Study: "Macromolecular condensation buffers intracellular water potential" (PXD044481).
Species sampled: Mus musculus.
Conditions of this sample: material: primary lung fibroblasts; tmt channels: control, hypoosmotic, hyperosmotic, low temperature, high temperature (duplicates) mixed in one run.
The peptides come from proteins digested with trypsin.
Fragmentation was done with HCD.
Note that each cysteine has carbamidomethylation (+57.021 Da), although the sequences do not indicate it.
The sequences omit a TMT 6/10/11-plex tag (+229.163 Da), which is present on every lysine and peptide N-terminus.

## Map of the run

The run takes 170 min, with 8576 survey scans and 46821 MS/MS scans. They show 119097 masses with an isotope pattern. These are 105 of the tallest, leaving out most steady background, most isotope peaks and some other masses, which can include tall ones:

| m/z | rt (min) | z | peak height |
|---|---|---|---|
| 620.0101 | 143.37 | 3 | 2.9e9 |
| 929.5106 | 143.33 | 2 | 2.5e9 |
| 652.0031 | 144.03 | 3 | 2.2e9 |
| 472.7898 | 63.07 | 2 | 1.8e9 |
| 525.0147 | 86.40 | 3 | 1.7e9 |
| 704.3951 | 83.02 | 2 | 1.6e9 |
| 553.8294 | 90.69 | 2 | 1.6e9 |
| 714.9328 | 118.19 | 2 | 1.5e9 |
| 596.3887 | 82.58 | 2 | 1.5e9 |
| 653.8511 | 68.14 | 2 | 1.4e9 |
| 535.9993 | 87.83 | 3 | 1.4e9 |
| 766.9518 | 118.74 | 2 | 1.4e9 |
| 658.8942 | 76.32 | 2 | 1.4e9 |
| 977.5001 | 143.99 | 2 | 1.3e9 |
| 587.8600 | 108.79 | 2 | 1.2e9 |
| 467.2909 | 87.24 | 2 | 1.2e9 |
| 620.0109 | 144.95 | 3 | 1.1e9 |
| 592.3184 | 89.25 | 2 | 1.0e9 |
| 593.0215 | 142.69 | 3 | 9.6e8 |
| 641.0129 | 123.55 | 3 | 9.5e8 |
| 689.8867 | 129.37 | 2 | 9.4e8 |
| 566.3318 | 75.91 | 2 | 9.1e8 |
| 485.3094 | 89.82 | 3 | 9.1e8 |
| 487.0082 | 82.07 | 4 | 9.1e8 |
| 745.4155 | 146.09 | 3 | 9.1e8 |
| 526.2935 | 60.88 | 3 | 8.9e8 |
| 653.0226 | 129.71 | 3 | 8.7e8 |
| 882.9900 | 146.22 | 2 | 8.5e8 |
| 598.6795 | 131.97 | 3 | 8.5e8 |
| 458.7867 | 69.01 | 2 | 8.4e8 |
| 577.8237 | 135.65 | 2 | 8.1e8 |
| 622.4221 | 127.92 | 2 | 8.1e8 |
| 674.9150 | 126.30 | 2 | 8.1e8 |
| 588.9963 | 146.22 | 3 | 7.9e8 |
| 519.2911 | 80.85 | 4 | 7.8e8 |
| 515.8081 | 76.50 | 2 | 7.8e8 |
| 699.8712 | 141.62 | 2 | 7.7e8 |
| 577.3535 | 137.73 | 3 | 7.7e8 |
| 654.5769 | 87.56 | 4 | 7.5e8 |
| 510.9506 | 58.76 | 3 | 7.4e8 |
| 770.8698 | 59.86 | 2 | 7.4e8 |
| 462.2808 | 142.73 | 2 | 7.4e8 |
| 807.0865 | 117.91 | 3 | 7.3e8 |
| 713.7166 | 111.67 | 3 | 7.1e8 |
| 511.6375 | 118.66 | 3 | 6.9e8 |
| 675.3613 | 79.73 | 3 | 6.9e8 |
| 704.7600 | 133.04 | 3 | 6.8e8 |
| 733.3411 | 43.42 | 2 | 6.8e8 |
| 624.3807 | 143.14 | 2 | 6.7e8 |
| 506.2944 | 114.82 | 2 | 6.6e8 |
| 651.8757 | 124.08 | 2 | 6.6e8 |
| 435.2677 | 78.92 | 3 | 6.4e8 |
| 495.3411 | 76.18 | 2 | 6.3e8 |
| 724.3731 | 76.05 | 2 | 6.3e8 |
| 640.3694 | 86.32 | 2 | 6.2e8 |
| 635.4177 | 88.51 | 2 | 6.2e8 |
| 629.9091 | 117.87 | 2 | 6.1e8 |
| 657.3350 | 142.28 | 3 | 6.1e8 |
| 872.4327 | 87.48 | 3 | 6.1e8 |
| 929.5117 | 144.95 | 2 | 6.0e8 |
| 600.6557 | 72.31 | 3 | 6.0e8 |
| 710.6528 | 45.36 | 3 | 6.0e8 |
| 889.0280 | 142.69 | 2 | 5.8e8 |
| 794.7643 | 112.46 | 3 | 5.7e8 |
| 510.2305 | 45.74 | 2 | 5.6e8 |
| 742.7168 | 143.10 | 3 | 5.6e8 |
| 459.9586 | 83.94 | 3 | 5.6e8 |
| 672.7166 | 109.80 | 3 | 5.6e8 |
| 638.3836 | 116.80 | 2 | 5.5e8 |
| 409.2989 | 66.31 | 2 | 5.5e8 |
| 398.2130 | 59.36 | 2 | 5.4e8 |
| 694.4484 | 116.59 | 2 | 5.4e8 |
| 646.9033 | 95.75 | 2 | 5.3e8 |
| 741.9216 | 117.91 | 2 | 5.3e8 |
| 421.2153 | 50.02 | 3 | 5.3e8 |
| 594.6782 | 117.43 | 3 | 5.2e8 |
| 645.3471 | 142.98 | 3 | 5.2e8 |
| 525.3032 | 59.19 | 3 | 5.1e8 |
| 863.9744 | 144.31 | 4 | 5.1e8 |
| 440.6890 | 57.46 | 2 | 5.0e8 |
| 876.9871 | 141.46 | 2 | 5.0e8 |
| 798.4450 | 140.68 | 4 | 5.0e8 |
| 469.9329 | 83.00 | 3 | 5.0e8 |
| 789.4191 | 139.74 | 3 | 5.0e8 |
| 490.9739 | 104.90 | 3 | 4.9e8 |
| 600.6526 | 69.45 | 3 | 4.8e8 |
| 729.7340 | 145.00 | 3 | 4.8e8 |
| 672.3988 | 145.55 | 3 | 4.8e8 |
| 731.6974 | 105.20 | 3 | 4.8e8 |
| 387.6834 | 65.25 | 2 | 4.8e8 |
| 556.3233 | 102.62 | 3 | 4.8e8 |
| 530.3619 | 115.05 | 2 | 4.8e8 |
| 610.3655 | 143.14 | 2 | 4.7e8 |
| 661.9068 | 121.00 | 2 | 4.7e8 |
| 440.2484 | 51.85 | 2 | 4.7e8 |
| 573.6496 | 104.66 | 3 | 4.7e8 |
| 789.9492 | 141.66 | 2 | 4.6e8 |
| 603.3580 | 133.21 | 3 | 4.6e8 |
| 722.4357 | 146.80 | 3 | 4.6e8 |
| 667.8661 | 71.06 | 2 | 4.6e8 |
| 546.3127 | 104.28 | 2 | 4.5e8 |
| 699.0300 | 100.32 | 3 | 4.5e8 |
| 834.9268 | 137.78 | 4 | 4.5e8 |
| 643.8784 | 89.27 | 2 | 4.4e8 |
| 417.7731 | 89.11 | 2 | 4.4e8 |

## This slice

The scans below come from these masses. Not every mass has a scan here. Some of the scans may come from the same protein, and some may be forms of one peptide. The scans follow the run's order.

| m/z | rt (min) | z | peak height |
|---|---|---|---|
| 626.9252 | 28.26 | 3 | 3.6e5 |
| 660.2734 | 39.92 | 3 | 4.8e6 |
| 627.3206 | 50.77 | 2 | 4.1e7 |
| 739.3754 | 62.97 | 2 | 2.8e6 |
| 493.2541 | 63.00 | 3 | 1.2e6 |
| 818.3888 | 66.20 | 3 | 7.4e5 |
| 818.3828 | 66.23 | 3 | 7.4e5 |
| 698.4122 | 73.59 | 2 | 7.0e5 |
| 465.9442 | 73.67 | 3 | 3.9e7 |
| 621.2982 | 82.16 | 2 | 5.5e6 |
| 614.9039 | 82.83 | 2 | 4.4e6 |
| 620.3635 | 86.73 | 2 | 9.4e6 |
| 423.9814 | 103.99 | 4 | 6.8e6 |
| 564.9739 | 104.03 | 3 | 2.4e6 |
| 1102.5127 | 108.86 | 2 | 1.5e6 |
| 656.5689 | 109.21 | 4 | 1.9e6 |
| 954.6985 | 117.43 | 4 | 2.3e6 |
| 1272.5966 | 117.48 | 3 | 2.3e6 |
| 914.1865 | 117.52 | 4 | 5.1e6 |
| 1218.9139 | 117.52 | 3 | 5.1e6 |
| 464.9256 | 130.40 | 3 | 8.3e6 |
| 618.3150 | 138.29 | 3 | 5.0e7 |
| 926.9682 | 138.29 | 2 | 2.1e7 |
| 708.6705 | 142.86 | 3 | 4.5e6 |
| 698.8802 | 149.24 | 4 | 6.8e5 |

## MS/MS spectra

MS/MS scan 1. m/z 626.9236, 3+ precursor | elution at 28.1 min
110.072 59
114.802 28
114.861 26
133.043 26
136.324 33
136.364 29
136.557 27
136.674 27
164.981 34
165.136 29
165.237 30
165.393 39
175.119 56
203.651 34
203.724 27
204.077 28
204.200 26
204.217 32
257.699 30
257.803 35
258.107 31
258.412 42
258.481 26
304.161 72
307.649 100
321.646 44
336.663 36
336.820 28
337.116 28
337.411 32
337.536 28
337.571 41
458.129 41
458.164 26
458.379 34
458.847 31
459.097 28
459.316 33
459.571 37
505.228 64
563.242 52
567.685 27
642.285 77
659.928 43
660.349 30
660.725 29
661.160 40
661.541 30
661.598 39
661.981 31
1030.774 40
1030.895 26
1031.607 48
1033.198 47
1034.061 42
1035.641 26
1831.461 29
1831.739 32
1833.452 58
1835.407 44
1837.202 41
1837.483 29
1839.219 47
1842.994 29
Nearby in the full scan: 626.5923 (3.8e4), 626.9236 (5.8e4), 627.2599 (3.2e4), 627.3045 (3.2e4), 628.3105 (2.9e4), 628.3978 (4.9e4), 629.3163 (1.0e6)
Sequence: CDHVSDCPDGSDER with an M+1 precursor
Posterior probability: 0.55
Other possibilities: n/a
From: Low-density lipoprotein receptor-related protein 2 (Lrp2, A2ARV4), if the peptide is right
Ion assignments:
* 642.285 = b3
* 304.161 = y2
* 505.228 = b2
* 110.072 = imm H
* 175.119 = y1
* 563.242 = y5
* 321.646 = b3²⁺
* 133.043 = imm C(cam)

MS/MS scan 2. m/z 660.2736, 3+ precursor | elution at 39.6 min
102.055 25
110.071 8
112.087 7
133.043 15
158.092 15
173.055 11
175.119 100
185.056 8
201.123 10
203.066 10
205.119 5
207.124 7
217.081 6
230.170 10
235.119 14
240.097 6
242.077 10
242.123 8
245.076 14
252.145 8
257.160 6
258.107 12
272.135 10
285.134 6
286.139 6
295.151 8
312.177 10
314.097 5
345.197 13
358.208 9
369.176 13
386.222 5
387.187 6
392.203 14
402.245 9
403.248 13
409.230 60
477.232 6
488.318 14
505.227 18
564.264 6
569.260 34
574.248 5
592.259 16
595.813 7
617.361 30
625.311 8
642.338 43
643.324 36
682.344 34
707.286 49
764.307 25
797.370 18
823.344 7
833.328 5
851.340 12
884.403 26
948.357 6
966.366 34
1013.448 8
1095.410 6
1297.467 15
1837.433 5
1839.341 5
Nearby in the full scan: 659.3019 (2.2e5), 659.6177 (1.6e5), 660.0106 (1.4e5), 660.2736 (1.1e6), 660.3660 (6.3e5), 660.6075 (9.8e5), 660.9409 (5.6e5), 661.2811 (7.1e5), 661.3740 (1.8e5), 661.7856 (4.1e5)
Sequence: DCSDGSDESDLCPHR
Posterior probability: 0.99
Other possibilities: n/a
From: Low-density lipoprotein receptor-related protein 2 (Lrp2, A2ARV4)
Ion assignments:
* 175.119 = y1
* 409.230 = y3
* 707.286 = b4
* 966.366 = b7
* 682.344 = y5
* 569.260 = y4
* 884.403 = y7
* 102.055 = imm E
* 764.307 = b5
* 505.227 = b2
* 797.370 = y6
* 592.259 = b3
* 158.092 = y1-NH3
* 1297.467 = b10
* 133.043 = imm C(cam)
* 392.203 = y3-NH3
* 245.076 = int DE
* 235.119 = int PH
* 345.197 = b1
* 851.340 = b6
* 173.055 = int DG
* 230.170 = whole tag
* 312.177 = y2
* 203.066 = int SD
* 185.056 = int SD-H2O
* 295.151 = y2-NH3
* 110.071 = imm H
* 1013.448 = y8
* 112.087 = imm R-NH3
* 823.344 = a6
* 207.124 = int PH-CO
* 217.081 = int ES
* 1095.410 = b8
* 564.264 = a3
* 285.134 = y4²⁺
* 948.357 = b7-H2O
* 477.232 = a2
* 833.328 = b6-H2O
* 574.248 = b3-H2O
* 205.119 = y3²⁺

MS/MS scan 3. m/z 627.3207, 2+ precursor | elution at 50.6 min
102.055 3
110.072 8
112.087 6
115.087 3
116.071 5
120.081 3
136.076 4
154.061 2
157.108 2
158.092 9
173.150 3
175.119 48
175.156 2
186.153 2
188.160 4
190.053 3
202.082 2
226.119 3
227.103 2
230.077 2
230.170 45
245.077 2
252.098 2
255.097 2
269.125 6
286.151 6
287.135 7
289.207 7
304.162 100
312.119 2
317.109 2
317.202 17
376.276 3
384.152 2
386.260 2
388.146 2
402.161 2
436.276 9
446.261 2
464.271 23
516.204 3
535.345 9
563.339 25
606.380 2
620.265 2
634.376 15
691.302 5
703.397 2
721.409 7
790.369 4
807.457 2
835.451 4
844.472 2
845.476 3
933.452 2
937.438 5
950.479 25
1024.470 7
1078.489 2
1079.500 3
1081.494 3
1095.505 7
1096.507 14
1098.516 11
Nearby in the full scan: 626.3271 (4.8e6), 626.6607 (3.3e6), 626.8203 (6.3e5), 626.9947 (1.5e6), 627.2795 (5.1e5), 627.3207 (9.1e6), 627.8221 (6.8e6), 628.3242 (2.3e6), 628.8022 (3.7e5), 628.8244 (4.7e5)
Sequence: SFVASNDER
Posterior probability: 0.99
Other possibilities: n/a
From: Plexin-B2 (Plxnb2, B2RXS4)
Ion assignments:
* 304.162 = y2
* 175.119 = y1
* 230.170 = whole tag
* 563.339 = b3
* 950.479 = b7
* 464.271 = b2
* 317.202 = b1
* 634.376 = b4
* 158.092 = y1-NH3
* 535.345 = a3
* 436.276 = a2
* 287.135 = y2-NH3
* 721.409 = b5
* 289.207 = a1
* 286.151 = y2-H2O
* 112.087 = imm R-NH3
* 691.302 = y6
* 937.438 = y8
* 790.369 = y7
* 835.451 = b6
* 102.055 = imm E
* 120.081 = imm F
* 516.204 = y4-NH3
* 157.108 = y1-H2O
* 703.397 = b5-H2O
* 388.146 = int ASND
* 317.109 = int SND
* 446.261 = b2-H2O
* 245.077 = int DE
* 933.452 = b7-NH3
* 202.082 = int SN
* 402.161 = y3-NH3
* 620.265 = y5
* 230.077 = int ND
* 807.457 = a6
* 606.380 = a4

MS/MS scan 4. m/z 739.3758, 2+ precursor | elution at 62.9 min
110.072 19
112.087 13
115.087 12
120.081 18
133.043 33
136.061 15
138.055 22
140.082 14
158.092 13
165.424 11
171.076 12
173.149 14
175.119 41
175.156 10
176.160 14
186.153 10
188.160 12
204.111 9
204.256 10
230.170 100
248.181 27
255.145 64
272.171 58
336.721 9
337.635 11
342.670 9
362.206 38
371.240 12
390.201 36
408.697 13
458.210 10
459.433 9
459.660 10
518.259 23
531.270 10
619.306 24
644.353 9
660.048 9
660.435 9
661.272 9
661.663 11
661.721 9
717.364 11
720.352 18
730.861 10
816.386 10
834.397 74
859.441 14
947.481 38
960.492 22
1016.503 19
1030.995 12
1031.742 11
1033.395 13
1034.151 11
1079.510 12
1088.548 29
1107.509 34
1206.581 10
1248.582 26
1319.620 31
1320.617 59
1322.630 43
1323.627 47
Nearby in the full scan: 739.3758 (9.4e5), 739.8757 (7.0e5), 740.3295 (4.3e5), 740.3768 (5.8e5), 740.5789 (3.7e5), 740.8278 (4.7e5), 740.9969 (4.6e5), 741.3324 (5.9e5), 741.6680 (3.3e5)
Sequence: CQTTNICVPR
Posterior probability: 0.99
Other possibilities: n/a
From: Low-density lipoprotein receptor-related protein 2 (Lrp2, A2ARV4)
Ion assignments:
* 230.170 = whole tag
* 834.397 = b5
* 255.145 = y2-NH3
* 272.171 = y2
* 175.119 = y1
* 947.481 = b6
* 362.206 = a1
* 390.201 = b1
* 1107.509 = b7
* 133.043 = imm C(cam)
* 1088.548 = y9
* 619.306 = b3
* 518.259 = b2
* 960.492 = y8
* 720.352 = b4
* 859.441 = y7
* 112.087 = imm R-NH3
* 158.092 = y1-NH3
* 371.240 = y3
* 1079.510 = a7
* 531.270 = y4
* 1206.581 = b8
* 816.386 = b5-H2O
* 730.861 = parent-NH3²⁺
* 644.353 = y5

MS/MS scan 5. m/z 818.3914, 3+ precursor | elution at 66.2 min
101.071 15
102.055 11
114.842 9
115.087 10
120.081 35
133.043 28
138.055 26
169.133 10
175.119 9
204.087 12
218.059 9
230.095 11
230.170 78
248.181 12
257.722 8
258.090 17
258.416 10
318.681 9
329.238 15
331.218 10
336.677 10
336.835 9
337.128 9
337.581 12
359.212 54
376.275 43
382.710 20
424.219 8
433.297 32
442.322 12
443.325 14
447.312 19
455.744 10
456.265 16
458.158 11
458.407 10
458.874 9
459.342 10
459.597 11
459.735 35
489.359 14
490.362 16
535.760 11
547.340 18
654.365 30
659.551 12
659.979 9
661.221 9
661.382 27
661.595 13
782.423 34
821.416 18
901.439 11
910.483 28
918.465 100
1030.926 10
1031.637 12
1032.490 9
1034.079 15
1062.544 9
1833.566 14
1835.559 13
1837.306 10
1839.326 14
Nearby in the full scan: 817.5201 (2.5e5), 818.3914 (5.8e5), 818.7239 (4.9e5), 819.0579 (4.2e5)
Sequence: EPPTQQCGSSSFPCNNGK
Posterior probability: 0.99
Other possibilities: n/a
From: Low-density lipoprotein receptor-related protein 2 (Lrp2, A2ARV4)
Ion assignments:
* 918.465 = y6
* 230.170 = whole tag
* 359.212 = b1
* 376.275 = y1
* 459.735 = y6²⁺
* 120.081 = imm F
* 782.423 = b5
* 433.297 = y2
* 654.365 = b4
* 910.483 = b6
* 133.043 = imm C(cam)
* 661.382 = y4
* 547.340 = y3
* 821.416 = y5
* 258.090 = int PC
* 456.265 = b2
* 101.071 = imm Q
* 901.439 = y6-NH3
* 102.055 = imm E
* 230.095 = int PC-CO
* 331.218 = a1
* 218.059 = int CG
* 424.219 = int PPTQ

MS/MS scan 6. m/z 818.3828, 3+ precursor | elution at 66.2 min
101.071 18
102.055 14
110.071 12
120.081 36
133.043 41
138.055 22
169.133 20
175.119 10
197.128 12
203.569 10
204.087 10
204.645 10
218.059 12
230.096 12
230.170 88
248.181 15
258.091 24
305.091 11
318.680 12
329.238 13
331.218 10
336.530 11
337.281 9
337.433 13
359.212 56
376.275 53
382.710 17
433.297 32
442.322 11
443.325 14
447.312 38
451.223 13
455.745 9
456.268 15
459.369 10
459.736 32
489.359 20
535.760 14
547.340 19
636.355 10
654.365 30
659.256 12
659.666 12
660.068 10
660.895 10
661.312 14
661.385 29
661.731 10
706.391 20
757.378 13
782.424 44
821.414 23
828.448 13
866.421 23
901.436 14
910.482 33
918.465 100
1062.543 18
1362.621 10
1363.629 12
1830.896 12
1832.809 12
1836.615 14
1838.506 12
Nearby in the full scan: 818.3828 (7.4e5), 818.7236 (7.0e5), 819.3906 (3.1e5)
The same precursor as scan 5 and at about the same time. The peaks in common include scan 5's b6, y1, y2, y3, y4, y5, y6 and y6²⁺.
Sequence: EPPTQQCGSSSFPCNNGK
Posterior probability: 0.90
Other possibilities: n/a
From: Low-density lipoprotein receptor-related protein 2 (Lrp2, A2ARV4)
Ion assignments:
* 918.465 = y6
* 230.170 = whole tag
* 359.212 = b1
* 376.275 = y1
* 782.424 = b5
* 133.043 = imm C(cam)
* 120.081 = imm F
* 910.482 = b6
* 433.297 = y2
* 459.736 = y6²⁺
* 654.365 = b4
* 661.385 = y4
* 258.091 = int PC
* 821.414 = y5
* 547.340 = y3
* 101.071 = imm Q
* 456.268 = b2
* 901.436 = y6-NH3
* 102.055 = imm E
* 451.223 = y6-NH3²⁺
* 218.059 = int CG
* 230.096 = int PC-CO
* 305.091 = int CGS
* 636.355 = b4-H2O
* 331.218 = a1

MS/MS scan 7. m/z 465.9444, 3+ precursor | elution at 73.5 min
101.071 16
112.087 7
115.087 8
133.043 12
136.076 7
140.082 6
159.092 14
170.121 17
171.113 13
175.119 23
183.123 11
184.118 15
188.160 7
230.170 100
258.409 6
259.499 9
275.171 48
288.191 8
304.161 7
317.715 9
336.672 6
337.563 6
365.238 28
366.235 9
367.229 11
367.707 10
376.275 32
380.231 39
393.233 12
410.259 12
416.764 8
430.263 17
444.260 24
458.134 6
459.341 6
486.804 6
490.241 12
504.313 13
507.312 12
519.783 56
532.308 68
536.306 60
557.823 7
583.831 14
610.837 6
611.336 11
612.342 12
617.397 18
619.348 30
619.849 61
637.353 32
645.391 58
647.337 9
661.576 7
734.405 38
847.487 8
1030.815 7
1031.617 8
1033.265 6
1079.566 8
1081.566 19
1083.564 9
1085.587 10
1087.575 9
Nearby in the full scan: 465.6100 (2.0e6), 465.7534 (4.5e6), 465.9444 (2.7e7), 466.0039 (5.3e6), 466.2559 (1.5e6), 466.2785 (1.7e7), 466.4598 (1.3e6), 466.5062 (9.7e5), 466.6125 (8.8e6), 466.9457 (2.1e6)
Sequence: YRLPTCK
Posterior probability: 0.99
Other possibilities: n/a
From: SEC23-interacting protein (Sec23ip, Q6NZC7)
Ion assignments:
* 230.170 = whole tag
* 532.308 = b2-NH3
* 536.306 = y2
* 645.391 = b3-NH3
* 275.171 = b2²⁺
* 734.405 = y4
* 637.353 = y3
* 376.275 = y1
* 619.348 = y3-H2O
* 365.238 = a1
* 133.043 = imm C(cam)
* 393.233 = b1
* 367.707 = y4²⁺
* 847.487 = y5
* 112.087 = imm R-NH3
* 136.076 = imm Y

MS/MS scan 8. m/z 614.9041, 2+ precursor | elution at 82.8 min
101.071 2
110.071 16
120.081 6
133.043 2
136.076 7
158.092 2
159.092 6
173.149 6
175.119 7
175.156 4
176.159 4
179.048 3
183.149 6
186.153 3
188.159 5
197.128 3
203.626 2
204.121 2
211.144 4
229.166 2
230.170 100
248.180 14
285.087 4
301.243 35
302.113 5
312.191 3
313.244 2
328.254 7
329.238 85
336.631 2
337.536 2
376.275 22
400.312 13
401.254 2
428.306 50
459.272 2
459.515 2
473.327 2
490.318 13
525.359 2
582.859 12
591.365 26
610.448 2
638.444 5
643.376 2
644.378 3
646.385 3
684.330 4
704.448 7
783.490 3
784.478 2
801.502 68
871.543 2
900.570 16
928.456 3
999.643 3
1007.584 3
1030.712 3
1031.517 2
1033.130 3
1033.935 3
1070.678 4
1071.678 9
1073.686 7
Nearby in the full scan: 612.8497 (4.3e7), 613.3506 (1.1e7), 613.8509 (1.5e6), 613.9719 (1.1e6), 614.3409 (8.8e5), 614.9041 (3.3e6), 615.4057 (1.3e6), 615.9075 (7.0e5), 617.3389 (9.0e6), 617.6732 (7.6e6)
Sequence: VVPITNK
Posterior probability: 0.99
Other possibilities: n/a
From: BTB/POZ domain-containing protein KCTD3 (Kctd3, Q8BFX3)
Ion assignments:
* 230.170 = whole tag
* 329.238 = b1
* 801.502 = y5
* 428.306 = b2
* 301.243 = a1
* 591.365 = y3
* 376.275 = y1
* 900.570 = y6
* 400.312 = a2
* 490.318 = y2
* 704.448 = y4
* 183.149 = int PI-CO
* 638.444 = b4
* 211.144 = int PI
* 783.490 = y5-H2O
* 312.191 = int PIT
* 197.128 = int VP
* 401.254 = y5²⁺
* 784.478 = y5-NH3
* 525.359 = b3
* 610.448 = a4

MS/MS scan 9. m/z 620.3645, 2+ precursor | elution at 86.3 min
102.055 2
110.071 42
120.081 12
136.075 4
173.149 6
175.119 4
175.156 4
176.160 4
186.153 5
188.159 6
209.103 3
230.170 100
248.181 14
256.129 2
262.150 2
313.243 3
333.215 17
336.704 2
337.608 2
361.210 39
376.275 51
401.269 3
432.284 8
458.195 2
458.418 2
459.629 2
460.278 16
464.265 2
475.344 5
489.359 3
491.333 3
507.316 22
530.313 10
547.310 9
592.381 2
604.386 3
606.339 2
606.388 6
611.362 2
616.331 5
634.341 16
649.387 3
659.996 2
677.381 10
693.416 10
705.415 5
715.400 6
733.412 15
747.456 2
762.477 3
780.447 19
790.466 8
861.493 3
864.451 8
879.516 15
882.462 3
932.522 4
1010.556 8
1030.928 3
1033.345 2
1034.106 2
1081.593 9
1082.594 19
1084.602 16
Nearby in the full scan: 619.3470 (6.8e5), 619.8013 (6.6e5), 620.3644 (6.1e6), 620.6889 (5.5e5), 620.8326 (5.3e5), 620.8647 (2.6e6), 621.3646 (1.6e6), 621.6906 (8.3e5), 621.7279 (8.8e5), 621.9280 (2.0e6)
Sequence: MVSSVMK
Posterior probability: 0.99
Other possibilities: n/a
From: Neuron-specific calcium-binding protein hippocalcin (Hpca, P84075) (or a close relative)
Ion assignments:
* 230.170 = whole tag
* 376.275 = y1
* 361.210 = b1
* 507.316 = y2
* 780.447 = y5
* 333.215 = a1
* 634.341 = b4
* 460.278 = b2
* 733.412 = b5
* 879.516 = y6
* 693.416 = y4
* 547.310 = b3
* 432.284 = a2
* 864.451 = b6
* 606.388 = y3
* 715.400 = b5-H2O
* 616.331 = b4-H2O
* 705.415 = a5
* 611.362 = parent-H2O²⁺

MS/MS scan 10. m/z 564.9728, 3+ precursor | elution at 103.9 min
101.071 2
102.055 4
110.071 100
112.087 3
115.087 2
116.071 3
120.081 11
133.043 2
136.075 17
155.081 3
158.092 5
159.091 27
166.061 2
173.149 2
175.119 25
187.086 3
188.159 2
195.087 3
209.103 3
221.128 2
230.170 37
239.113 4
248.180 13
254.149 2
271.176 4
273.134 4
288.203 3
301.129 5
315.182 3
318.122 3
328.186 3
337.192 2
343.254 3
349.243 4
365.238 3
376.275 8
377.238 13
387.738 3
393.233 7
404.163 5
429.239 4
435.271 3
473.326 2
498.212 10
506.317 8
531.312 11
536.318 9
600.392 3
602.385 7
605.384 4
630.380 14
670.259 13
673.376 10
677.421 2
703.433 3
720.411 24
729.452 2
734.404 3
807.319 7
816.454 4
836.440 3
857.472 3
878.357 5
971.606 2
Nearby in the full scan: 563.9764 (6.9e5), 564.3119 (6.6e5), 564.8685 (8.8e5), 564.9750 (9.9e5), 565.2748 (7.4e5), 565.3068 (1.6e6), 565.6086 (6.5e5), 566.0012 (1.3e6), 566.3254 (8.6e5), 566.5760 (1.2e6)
Sequence: YLVDHYHTFLR
Posterior probability: 0.99
Other possibilities: n/a
From: Transmembrane protein 254 (Tmem254, P0DN89)
Ion assignments:
* 110.071 = imm H
* 230.170 = whole tag
* 175.119 = y1
* 720.411 = b4
* 136.075 = imm Y
* 120.081 = imm F
* 673.376 = y5
* 536.318 = y4
* 506.317 = b2
* 393.233 = b1
* 158.092 = y1-NH3
* 301.129 = int HY
* 239.113 = int HT
* 273.134 = int HY-CO
* 429.239 = b5²⁺
* 605.384 = b3
* 271.176 = y2-NH3
* 328.186 = y5-H2O²⁺
* 836.440 = y6
* 288.203 = y2
* 365.238 = a1
* 112.087 = imm R-NH3
* 857.472 = b5
* 435.271 = y3
* 337.192 = y5²⁺
Probable co-eluting peptide: FPGVWAHGDYCR, 3+, precursor 565.27. Ions: y3 498.212, b3 531.312, b4 630.380, y5 670.259, y6 807.319, b5 816.454, y7 878.357

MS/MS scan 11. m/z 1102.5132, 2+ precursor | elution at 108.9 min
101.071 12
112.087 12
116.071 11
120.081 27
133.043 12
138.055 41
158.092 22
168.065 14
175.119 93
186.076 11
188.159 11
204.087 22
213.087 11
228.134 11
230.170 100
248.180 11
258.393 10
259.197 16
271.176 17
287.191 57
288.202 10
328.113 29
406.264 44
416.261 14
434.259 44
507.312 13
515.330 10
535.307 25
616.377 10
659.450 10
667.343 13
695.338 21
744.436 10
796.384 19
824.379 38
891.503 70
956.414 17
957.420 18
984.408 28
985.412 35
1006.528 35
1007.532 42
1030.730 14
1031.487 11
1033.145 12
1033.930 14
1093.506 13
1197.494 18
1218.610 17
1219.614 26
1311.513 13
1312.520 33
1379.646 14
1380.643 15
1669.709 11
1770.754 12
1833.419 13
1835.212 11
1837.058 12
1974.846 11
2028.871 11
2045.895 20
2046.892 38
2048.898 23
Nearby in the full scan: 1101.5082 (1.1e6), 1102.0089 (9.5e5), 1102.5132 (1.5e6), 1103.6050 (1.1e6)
Sequence: GFTCECPDDFQTVQLR with an M+2 precursor
Posterior probability: 0.99
Other possibilities: n/a
From: Low-density lipoprotein receptor-related protein 2 (Lrp2, A2ARV4)
Ion assignments:
* 230.170 = whole tag
* 175.119 = y1
* 891.503 = y7
* 287.191 = b1
* 406.264 = a2
* 434.259 = b2
* 1007.532 = y8 13C
* 824.379 = b5
* 985.412 = b6 13C
* 1006.528 = y8
* 1312.520 = b9 13C
* 328.113 = int PDD
* 984.408 = b6
* 120.081 = imm F
* 1219.614 = y10 13C
* 535.307 = b3
* 158.092 = y1-NH3
* 695.338 = b4
* 796.384 = a5
* 957.420 = a6 13C
* 956.414 = a6
* 271.176 = y2-NH3
* 1218.610 = y10
* 259.197 = a1
* 416.261 = y3
* 1311.513 = b9
* 667.343 = a4
* 507.312 = a3
* 101.071 = imm Q
* 133.043 = imm C(cam)
* 112.087 = imm R-NH3
* 213.087 = int PD
* 228.134 = int VQ
* 515.330 = y4
* 616.377 = y5
* 744.436 = y6
* 288.202 = y2

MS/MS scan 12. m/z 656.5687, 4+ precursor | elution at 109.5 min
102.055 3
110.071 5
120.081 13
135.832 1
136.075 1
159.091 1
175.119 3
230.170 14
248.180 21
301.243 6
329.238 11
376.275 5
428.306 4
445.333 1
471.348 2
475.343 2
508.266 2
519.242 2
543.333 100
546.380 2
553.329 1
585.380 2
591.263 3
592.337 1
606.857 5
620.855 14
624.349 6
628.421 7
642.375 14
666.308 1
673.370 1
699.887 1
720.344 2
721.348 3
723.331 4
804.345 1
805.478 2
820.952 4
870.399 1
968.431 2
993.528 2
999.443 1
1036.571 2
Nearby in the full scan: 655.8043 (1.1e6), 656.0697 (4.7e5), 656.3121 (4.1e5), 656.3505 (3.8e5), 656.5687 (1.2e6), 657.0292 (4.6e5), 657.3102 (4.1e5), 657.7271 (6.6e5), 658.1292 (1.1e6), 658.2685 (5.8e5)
Sequence: CEFGFELDADEHHCVAVK with an M+2 precursor
Posterior probability: 0.99
Other possibilities: n/a
From: Low-density lipoprotein receptor-related protein 2 (Lrp2, A2ARV4)
Ion assignments:
* 230.170 = whole tag
* 120.081 = imm F
* 628.421 = y4-NH3
* 110.071 = imm H
* 376.275 = y1
* 723.331 = b4
* 102.055 = imm E
* 546.380 = y3
* 519.242 = b2
* 475.343 = y2
* 805.478 = y5
* 666.308 = b3
* 870.399 = b5
* 999.443 = b6

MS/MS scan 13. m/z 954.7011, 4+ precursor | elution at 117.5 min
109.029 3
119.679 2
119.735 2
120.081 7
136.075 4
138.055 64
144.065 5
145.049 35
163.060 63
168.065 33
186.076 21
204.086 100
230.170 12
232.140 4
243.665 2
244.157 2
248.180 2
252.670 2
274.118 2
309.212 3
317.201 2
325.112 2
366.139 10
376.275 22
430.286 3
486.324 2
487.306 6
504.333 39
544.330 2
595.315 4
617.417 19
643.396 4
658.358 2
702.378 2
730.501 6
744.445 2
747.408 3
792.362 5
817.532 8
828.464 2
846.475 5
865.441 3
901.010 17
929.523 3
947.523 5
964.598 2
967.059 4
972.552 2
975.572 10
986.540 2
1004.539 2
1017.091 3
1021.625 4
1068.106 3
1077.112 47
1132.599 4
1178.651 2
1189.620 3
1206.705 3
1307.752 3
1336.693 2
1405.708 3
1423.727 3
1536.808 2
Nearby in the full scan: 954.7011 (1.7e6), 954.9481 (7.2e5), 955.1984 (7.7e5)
Sequence: SIN(+1864.63)VTGQGFSLIQK with an M+1 precursor
Posterior probability: 0.90
Other possibilities: n/a
From: Plexin-B2 (Plxnb2, B2RXS4)
Ion assignments:
* 204.086 = oxonium HexNAc
* 138.055 = oxonium HexNAc fragment
* 1077.112 = Y1²⁺
* 504.333 = y2
* 168.065 = oxonium HexNAc-2H2O
* 376.275 = y1
* 186.076 = oxonium HexNAc-H2O
* 617.417 = y3
* 230.170 = whole tag
* 366.139 = oxonium HexHexNAc
* 975.572 = Y0²⁺
* 817.532 = y5
* 120.081 = imm F
* 487.306 = y2-NH3
* 730.501 = y4
* 144.065 = oxonium HexNAc fragment
* 643.396 = b4
* 1021.625 = y7
* 309.212 = y3²⁺
* 430.286 = b2
* 1307.752 = y10
* 929.523 = b7
* 1206.705 = y9
* 544.330 = b3
* 244.157 = y2-NH3²⁺
* 317.201 = b1
* 486.324 = y2-H2O
* 744.445 = b5
* 964.598 = y6
* 252.670 = y2²⁺
* 986.540 = b8
* 1178.651 = Y2²⁺

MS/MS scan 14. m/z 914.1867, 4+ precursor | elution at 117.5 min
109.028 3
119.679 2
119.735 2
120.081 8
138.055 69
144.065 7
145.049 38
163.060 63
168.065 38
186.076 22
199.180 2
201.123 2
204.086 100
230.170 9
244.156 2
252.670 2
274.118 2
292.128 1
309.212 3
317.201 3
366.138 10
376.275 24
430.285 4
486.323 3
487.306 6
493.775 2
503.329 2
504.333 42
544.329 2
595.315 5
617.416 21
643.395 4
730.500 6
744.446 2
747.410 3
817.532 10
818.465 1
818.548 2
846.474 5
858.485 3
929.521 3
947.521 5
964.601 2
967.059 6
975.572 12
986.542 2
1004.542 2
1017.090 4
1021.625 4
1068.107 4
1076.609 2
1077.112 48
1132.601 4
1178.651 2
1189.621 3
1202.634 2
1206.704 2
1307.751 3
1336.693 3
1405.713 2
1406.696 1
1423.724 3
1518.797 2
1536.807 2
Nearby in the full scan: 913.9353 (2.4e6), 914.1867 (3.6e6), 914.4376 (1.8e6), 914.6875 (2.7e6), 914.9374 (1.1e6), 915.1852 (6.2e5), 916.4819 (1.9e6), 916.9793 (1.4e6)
Sequence: SIN(+1702.58)VTGQGFSLIQK with an M+1 precursor
Posterior probability: 0.90
Other possibilities: n/a
From: Plexin-B2 (Plxnb2, B2RXS4)
Ion assignments:
* 204.086 = oxonium HexNAc
* 138.055 = oxonium HexNAc fragment
* 1077.112 = Y1²⁺
* 504.333 = y2
* 168.065 = oxonium HexNAc-2H2O
* 376.275 = y1
* 186.076 = oxonium HexNAc-H2O
* 617.416 = y3
* 975.572 = Y0²⁺
* 366.138 = oxonium HexHexNAc
* 817.532 = y5
* 230.170 = whole tag
* 120.081 = imm F
* 144.065 = oxonium HexNAc fragment
* 487.306 = y2-NH3
* 730.500 = y4
* 643.395 = b4
* 1021.625 = y7
* 430.285 = b2
* 309.212 = y3²⁺
* 929.521 = b7
* 317.201 = b1
* 1307.751 = y10
* 486.323 = y2-H2O
* 252.670 = y2²⁺
* 544.329 = b3
* 1206.704 = y9
* 986.542 = b8
* 964.601 = y6
* 1202.634 = b10-H2O
* 244.156 = y2-NH3²⁺
* 1178.651 = Y2²⁺
* 201.123 = int VT
* 744.446 = b5
* 274.118 = int GFS-H2O
* 292.128 = int GFS

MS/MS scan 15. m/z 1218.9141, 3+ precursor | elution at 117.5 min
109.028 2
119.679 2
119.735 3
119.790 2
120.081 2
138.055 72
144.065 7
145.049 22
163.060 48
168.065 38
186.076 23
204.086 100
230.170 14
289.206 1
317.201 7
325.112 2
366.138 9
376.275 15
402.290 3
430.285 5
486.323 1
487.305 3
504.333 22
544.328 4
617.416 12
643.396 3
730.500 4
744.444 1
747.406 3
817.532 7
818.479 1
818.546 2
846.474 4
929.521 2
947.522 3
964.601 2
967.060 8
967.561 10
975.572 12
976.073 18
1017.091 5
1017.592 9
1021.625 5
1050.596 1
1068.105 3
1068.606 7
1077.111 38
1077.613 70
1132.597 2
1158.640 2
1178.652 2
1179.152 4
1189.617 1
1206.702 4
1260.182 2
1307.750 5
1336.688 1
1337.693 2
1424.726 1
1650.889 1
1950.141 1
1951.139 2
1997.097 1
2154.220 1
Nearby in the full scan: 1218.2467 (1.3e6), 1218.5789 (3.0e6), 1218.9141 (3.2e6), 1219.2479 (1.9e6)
Sequence: SIN(+1702.58)VTGQGFSLIQK with an M+2 precursor
Posterior probability: 0.90
Other possibilities: n/a
From: Plexin-B2 (Plxnb2, B2RXS4)
Ion assignments:
* 204.086 = oxonium HexNAc
* 138.055 = oxonium HexNAc fragment
* 1077.613 = Y1²⁺ 13C
* 168.065 = oxonium HexNAc-2H2O
* 1077.111 = Y1²⁺
* 186.076 = oxonium HexNAc-H2O
* 504.333 = y2
* 976.073 = Y0²⁺ 13C
* 376.275 = y1
* 230.170 = whole tag
* 975.572 = Y0²⁺
* 617.416 = y3
* 366.138 = oxonium HexHexNAc
* 817.532 = y5
* 144.065 = oxonium HexNAc fragment
* 317.201 = b1
* 430.285 = b2
* 1021.625 = y7
* 1307.750 = y10
* 730.500 = y4
* 1206.702 = y9
* 544.328 = b3
* 1179.152 = Y2²⁺ 13C
* 643.396 = b4
* 487.305 = y2-NH3
* 402.290 = a2
* 120.081 = imm F
* 1178.652 = Y2²⁺
* 1951.139 = Y0 13C
* 964.601 = y6
* 929.521 = b7
* 289.206 = a1
* 1950.141 = Y0
* 486.323 = y2-H2O
* 744.444 = b5

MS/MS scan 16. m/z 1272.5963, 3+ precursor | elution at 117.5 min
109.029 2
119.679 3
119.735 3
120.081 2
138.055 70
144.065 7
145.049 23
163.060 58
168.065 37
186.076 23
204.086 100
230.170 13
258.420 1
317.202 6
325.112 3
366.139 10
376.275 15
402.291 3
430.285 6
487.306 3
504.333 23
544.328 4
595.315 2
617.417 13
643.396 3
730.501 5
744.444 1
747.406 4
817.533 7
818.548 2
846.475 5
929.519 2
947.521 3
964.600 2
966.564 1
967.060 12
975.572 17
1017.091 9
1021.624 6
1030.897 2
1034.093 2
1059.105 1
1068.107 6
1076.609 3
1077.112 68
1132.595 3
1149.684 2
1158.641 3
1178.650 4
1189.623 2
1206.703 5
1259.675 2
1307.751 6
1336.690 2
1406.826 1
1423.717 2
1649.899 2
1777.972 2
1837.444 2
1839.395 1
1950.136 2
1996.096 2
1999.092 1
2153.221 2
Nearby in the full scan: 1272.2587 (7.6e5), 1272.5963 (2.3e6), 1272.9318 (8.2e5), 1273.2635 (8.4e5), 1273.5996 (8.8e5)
Sequence: SIN(+1864.63)VTGQGFSLIQK with an M+1 precursor
Posterior probability: 0.90
Other possibilities: n/a
From: Plexin-B2 (Plxnb2, B2RXS4)
Ion assignments:
* 204.086 = oxonium HexNAc
* 138.055 = oxonium HexNAc fragment
* 1077.112 = Y1²⁺
* 168.065 = oxonium HexNAc-2H2O
* 186.076 = oxonium HexNAc-H2O
* 504.333 = y2
* 975.572 = Y0²⁺
* 376.275 = y1
* 617.417 = y3
* 230.170 = whole tag
* 366.139 = oxonium HexHexNAc
* 817.533 = y5
* 144.065 = oxonium HexNAc fragment
* 1307.751 = y10
* 1021.624 = y7
* 317.202 = b1
* 430.285 = b2
* 730.501 = y4
* 1206.703 = y9
* 544.328 = b3
* 1178.650 = Y2²⁺
* 643.396 = b4
* 402.291 = a2
* 487.306 = y2-NH3
* 1950.136 = Y0
* 2153.221 = Y1
* 120.081 = imm F
* 964.600 = y6
* 929.519 = b7
* 1259.675 = Y3²⁺
* 1149.684 = y8
* 744.444 = b5
* 1406.826 = y11

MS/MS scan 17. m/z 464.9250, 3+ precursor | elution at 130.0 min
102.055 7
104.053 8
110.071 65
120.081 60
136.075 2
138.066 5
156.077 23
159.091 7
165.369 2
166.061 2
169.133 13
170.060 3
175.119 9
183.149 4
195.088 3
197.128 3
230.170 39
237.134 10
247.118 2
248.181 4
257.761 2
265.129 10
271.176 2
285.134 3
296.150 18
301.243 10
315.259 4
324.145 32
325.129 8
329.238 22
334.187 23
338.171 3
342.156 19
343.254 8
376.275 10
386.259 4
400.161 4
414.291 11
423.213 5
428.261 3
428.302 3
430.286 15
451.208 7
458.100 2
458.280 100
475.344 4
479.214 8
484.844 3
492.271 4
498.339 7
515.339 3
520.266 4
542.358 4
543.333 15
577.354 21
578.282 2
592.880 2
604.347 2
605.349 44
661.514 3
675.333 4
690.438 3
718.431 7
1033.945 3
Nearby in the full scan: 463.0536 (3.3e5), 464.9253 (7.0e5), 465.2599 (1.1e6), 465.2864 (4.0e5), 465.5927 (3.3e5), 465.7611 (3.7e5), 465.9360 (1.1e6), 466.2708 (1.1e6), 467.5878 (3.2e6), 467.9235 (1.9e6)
Sequence: VEFLPVHWH
Posterior probability: 0.99
Other possibilities: n/a
From: SEC23-interacting protein (Sec23ip, Q6NZC7)
Ion assignments:
* 458.280 = b2
* 110.071 = imm H
* 120.081 = imm F
* 605.349 = b3
* 230.170 = whole tag
* 324.145 = y2-H2O
* 334.187 = int PVH
* 156.077 = y1
* 329.238 = b1
* 577.354 = a3
* 342.156 = y2
* 430.286 = a2
* 169.133 = int PV-CO
* 237.134 = int VH
* 301.243 = a1
* 479.214 = y3
* 102.055 = imm E
* 718.431 = b4
* 159.091 = imm W
* 423.213 = int VHW
* 138.066 = y1-H2O
* 520.266 = int PVHW
* 675.333 = y5
* 690.438 = a4
* 338.171 = y5²⁺
* 197.128 = int PV
* 578.282 = y4

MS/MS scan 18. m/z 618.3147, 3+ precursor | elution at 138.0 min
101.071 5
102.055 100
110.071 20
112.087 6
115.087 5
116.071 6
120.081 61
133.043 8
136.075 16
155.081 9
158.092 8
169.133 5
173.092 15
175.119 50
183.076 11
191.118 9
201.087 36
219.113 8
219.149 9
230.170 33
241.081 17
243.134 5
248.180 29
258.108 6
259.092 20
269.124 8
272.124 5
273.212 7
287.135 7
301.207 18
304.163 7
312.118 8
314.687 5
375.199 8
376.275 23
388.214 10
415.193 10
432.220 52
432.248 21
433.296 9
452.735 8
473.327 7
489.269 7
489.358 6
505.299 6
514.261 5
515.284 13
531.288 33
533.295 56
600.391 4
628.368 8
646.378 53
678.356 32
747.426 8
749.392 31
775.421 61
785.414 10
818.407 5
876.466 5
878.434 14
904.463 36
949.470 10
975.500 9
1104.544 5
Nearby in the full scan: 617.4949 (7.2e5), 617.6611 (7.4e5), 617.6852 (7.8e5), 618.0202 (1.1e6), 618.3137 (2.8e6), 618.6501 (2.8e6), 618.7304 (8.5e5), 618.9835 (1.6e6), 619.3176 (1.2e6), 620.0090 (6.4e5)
Sequence: AMTLEEAEAFVGAER
Posterior probability: 0.99
Other possibilities: n/a
From: Plexin-B2 (Plxnb2, B2RXS4)
Ion assignments:
* 102.055 = imm E
* 775.421 = b5
* 120.081 = imm F
* 533.295 = b3
* 646.378 = b4
* 432.220 = y4
* 175.119 = y1
* 201.087 = int EA
* 904.463 = b6
* 531.288 = y5
* 230.170 = whole tag
* 678.356 = y6
* 749.392 = y7
* 432.248 = b2
* 259.092 = int EE
* 301.207 = b1
* 241.081 = int EE-H2O
* 173.092 = int EA-CO
* 878.434 = y8
* 515.284 = b3-H2O
* 183.076 = int EA-H2O
* 415.193 = y4-NH3
* 949.470 = y9
* 975.500 = b7
* 191.118 = int AF-CO
* 219.113 = int AF
* 747.426 = a5
* 158.092 = y1-NH3
* 628.368 = b4-H2O
* 375.199 = y3
* 287.135 = y2-NH3
* 304.163 = y2
* 273.212 = a1
* 505.299 = a3
* 258.108 = int GAE
* 112.087 = imm R-NH3
* 243.134 = int LE
* 1104.544 = b8
* 272.124 = int AEA
* 876.466 = a6
* 514.261 = y5-NH3

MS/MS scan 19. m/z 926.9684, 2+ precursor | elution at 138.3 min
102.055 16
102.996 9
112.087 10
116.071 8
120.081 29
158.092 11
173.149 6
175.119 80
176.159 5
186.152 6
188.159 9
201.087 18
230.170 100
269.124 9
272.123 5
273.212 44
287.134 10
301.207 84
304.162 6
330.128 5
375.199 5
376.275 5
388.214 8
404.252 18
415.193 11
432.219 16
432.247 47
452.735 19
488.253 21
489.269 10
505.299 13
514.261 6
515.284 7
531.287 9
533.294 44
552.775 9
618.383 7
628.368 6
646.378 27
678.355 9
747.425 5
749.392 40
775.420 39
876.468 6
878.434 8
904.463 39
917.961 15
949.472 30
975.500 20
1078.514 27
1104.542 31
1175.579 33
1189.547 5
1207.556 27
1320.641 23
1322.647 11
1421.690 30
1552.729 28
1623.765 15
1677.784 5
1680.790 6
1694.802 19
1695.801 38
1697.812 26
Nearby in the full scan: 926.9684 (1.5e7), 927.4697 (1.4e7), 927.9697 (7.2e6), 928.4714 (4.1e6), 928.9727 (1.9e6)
The same neutral mass as scan 18, in a different charge state and at about the same time. The peaks in common include scan 18's y2, y3, y4, y5, y6, y7, y8 and y9.
Sequence: AMTLEEAEAFVGAER
Posterior probability: 0.99
Other possibilities: n/a
From: Plexin-B2 (Plxnb2, B2RXS4)
Ion assignments:
* 230.170 = whole tag
* 301.207 = b1
* 175.119 = y1
* 432.247 = b2
* 273.212 = a1
* 533.294 = b3
* 749.392 = y7
* 904.463 = b6
* 775.420 = b5
* 1175.579 = b9
* 1104.542 = b8
* 949.472 = y9
* 1421.690 = y13
* 120.081 = imm F
* 1552.729 = y14
* 1078.514 = y10
* 646.378 = b4
* 1207.556 = y11
* 1320.641 = y12
* 975.500 = b7
* 201.087 = int EA
* 404.252 = a2
* 432.219 = y4
* 102.055 = imm E
* 917.961 = parent-H2O²⁺
* 505.299 = a3
* 415.193 = y4-NH3
* 1322.647 = b10
* 158.092 = y1-NH3
* 112.087 = imm R-NH3
* 287.134 = y2-NH3
* 678.355 = y6
* 531.287 = y5
* 878.434 = y8
* 618.383 = a4
* 515.284 = b3-H2O
* 304.162 = y2
* 514.261 = y5-NH3
* 876.468 = a6
* 628.368 = b4-H2O
* 1189.547 = y11-H2O
* 747.425 = a5
* 375.199 = y3
* 330.128 = int EEA
* 272.123 = int AEA

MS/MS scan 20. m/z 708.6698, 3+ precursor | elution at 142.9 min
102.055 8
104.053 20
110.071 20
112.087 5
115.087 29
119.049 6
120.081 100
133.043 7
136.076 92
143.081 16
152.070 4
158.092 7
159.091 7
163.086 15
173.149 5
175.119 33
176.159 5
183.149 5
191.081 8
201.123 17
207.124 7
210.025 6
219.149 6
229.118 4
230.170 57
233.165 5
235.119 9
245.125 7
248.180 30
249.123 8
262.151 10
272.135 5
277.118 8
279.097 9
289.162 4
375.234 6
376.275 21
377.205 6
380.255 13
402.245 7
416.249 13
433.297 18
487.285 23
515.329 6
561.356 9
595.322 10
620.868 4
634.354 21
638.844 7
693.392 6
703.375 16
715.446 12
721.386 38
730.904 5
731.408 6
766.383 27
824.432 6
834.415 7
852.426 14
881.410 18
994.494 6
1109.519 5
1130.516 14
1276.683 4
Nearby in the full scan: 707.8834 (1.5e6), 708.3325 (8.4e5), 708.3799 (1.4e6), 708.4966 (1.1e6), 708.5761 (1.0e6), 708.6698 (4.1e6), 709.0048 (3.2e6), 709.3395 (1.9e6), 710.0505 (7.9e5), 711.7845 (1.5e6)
Sequence: WAFSMYDLDGNGYISR
Posterior probability: 0.99
Other possibilities: n/a
From: Neuron-specific calcium-binding protein hippocalcin (Hpca, P84075) (or a close relative)
Ion assignments:
* 120.081 = imm F
* 136.076 = imm Y
* 230.170 = whole tag
* 721.386 = b4
* 175.119 = y1
* 766.383 = y7
* 487.285 = b2
* 634.354 = b3
* 104.053 = imm M
* 881.410 = y8
* 201.123 = int IS
* 703.375 = b4-H2O
* 1130.516 = b7
* 852.426 = b5
* 416.249 = b1
* 262.151 = y2
* 595.322 = y5
* 279.097 = int YD
* 159.091 = imm W
* 158.092 = y1-NH3
* 245.125 = y2-NH3
* 834.415 = b5-H2O
* 994.494 = y9
* 824.432 = a5
* 693.392 = a4
* 375.234 = y3
* 1109.519 = y10
* 112.087 = imm R-NH3
* 289.162 = y5-H2O²⁺
* 229.118 = int DL

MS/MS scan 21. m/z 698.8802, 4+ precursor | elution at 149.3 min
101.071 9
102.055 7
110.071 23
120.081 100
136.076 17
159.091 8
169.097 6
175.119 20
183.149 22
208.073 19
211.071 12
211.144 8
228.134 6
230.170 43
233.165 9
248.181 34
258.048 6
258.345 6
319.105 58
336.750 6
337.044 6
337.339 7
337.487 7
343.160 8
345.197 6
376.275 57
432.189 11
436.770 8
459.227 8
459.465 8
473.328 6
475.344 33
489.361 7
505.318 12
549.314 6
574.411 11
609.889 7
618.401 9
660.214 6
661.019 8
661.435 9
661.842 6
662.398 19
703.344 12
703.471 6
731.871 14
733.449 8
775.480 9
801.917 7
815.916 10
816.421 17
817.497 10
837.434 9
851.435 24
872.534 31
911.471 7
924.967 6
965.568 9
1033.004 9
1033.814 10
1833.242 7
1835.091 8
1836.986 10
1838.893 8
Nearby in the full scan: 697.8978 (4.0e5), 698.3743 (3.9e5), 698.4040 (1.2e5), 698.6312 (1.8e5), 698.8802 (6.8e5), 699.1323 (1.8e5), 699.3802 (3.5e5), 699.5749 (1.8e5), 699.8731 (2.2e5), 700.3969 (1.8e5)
Sequence: DETGAIFIDRDPAAFAPILNFLR with an M+1 precursor
Posterior probability: 0.99
Other possibilities: n/a
From: BTB/POZ domain-containing protein KCTD3 (Kctd3, Q8BFX3)
Ion assignments:
* 120.081 = imm F
* 230.170 = whole tag
* 872.534 = y7
* 851.435 = b14²⁺
* 175.119 = y1
* 662.398 = y5
* 816.421 = b6
* 731.871 = b11²⁺
* 703.344 = b5
* 815.916 = b13²⁺
* 775.480 = y6
* 436.770 = y7²⁺
* 102.055 = imm E
* 924.967 = b15²⁺
* 549.314 = y4
* 345.197 = b1

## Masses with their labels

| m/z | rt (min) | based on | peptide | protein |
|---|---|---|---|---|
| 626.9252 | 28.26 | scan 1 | CDHVSDCPDGSDER with an M+1 precursor (uncertain) | Lrp2, if the peptide is right |
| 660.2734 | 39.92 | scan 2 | DCSDGSDESDLCPHR | Lrp2 |
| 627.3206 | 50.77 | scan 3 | SFVASNDER | Plxnb2 |
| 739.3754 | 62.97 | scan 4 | CQTTNICVPR | Lrp2 |
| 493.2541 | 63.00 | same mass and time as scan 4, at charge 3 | CQTTNICVPR | Lrp2 |
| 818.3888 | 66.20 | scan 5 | EPPTQQCGSSSFPCNNGK | Lrp2 |
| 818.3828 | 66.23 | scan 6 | EPPTQQCGSSSFPCNNGK | Lrp2 |
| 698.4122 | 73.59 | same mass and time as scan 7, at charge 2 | YRLPTCK | Sec23ip |
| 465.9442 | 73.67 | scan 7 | YRLPTCK | Sec23ip |
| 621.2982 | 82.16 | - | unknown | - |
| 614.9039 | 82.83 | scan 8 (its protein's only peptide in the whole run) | VVPITNK | Kctd3 (rests on one peptide) |
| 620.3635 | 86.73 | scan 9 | MVSSVMK | Hpca (or a close relative) |
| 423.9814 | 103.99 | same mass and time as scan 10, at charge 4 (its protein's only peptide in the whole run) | YLVDHYHTFLR | Tmem254 (rests on one peptide) |
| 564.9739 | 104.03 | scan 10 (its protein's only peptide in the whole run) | YLVDHYHTFLR | Tmem254 (rests on one peptide) |
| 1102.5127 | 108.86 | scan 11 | GFTCECPDDFQTVQLR with an M+2 precursor | Lrp2 |
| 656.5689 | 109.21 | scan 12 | CEFGFELDADEHHCVAVK with an M+2 precursor | Lrp2 |
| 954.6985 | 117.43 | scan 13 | SIN(+1864.63)VTGQGFSLIQK with an M+1 precursor | Plxnb2 |
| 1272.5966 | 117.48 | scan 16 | SIN(+1864.63)VTGQGFSLIQK with an M+1 precursor | Plxnb2 |
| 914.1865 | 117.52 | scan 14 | SIN(+1702.58)VTGQGFSLIQK with an M+1 precursor | Plxnb2 |
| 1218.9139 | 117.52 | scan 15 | SIN(+1702.58)VTGQGFSLIQK with an M+2 precursor | Plxnb2 |
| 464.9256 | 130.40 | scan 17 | VEFLPVHWH | Sec23ip |
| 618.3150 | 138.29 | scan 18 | AMTLEEAEAFVGAER | Plxnb2 |
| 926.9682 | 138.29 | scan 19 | AMTLEEAEAFVGAER | Plxnb2 |
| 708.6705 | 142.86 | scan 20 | WAFSMYDLDGNGYISR | Hpca (or a close relative) |
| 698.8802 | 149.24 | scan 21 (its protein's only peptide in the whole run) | DETGAIFIDRDPAAFAPILNFLR with an M+1 precursor | Kctd3 (rests on one peptide) |

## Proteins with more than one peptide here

- Scans 2, 4, 5, 6, 11 and 12: 5 peptides of Low-density lipoprotein receptor-related protein 2 (Lrp2, A2ARV4). These scans cover residues 690-707, 1019-1036, 2830-2839, 3490-3505 and 3539-3553 of its 4660 residues. Scan 1 may belong here too.
- Scans 3, 13, 14, 15, 16, 18 and 19: 3 peptides of Plexin-B2 (Plxnb2, B2RXS4). These scans cover residues 142-150, 1003-1016 and 1126-1140 of its 1842 residues.
- Scans 7 and 17: 2 peptides of SEC23-interacting protein (Sec23ip, Q6NZC7). These scans cover residues 491-499 and 807-813 of its 998 residues.
- Scans 8 and 21: 2 peptides of BTB/POZ domain-containing protein KCTD3 (Kctd3, Q8BFX3). These scans cover residues 57-79 and 505-511 of its 815 residues.
- Scans 9 and 20: 2 peptides of Neuron-specific calcium-binding protein hippocalcin (Hpca, P84075). These scans cover residues 103-118 and 131-137 of its 193 residues. Each could also come from a close relative.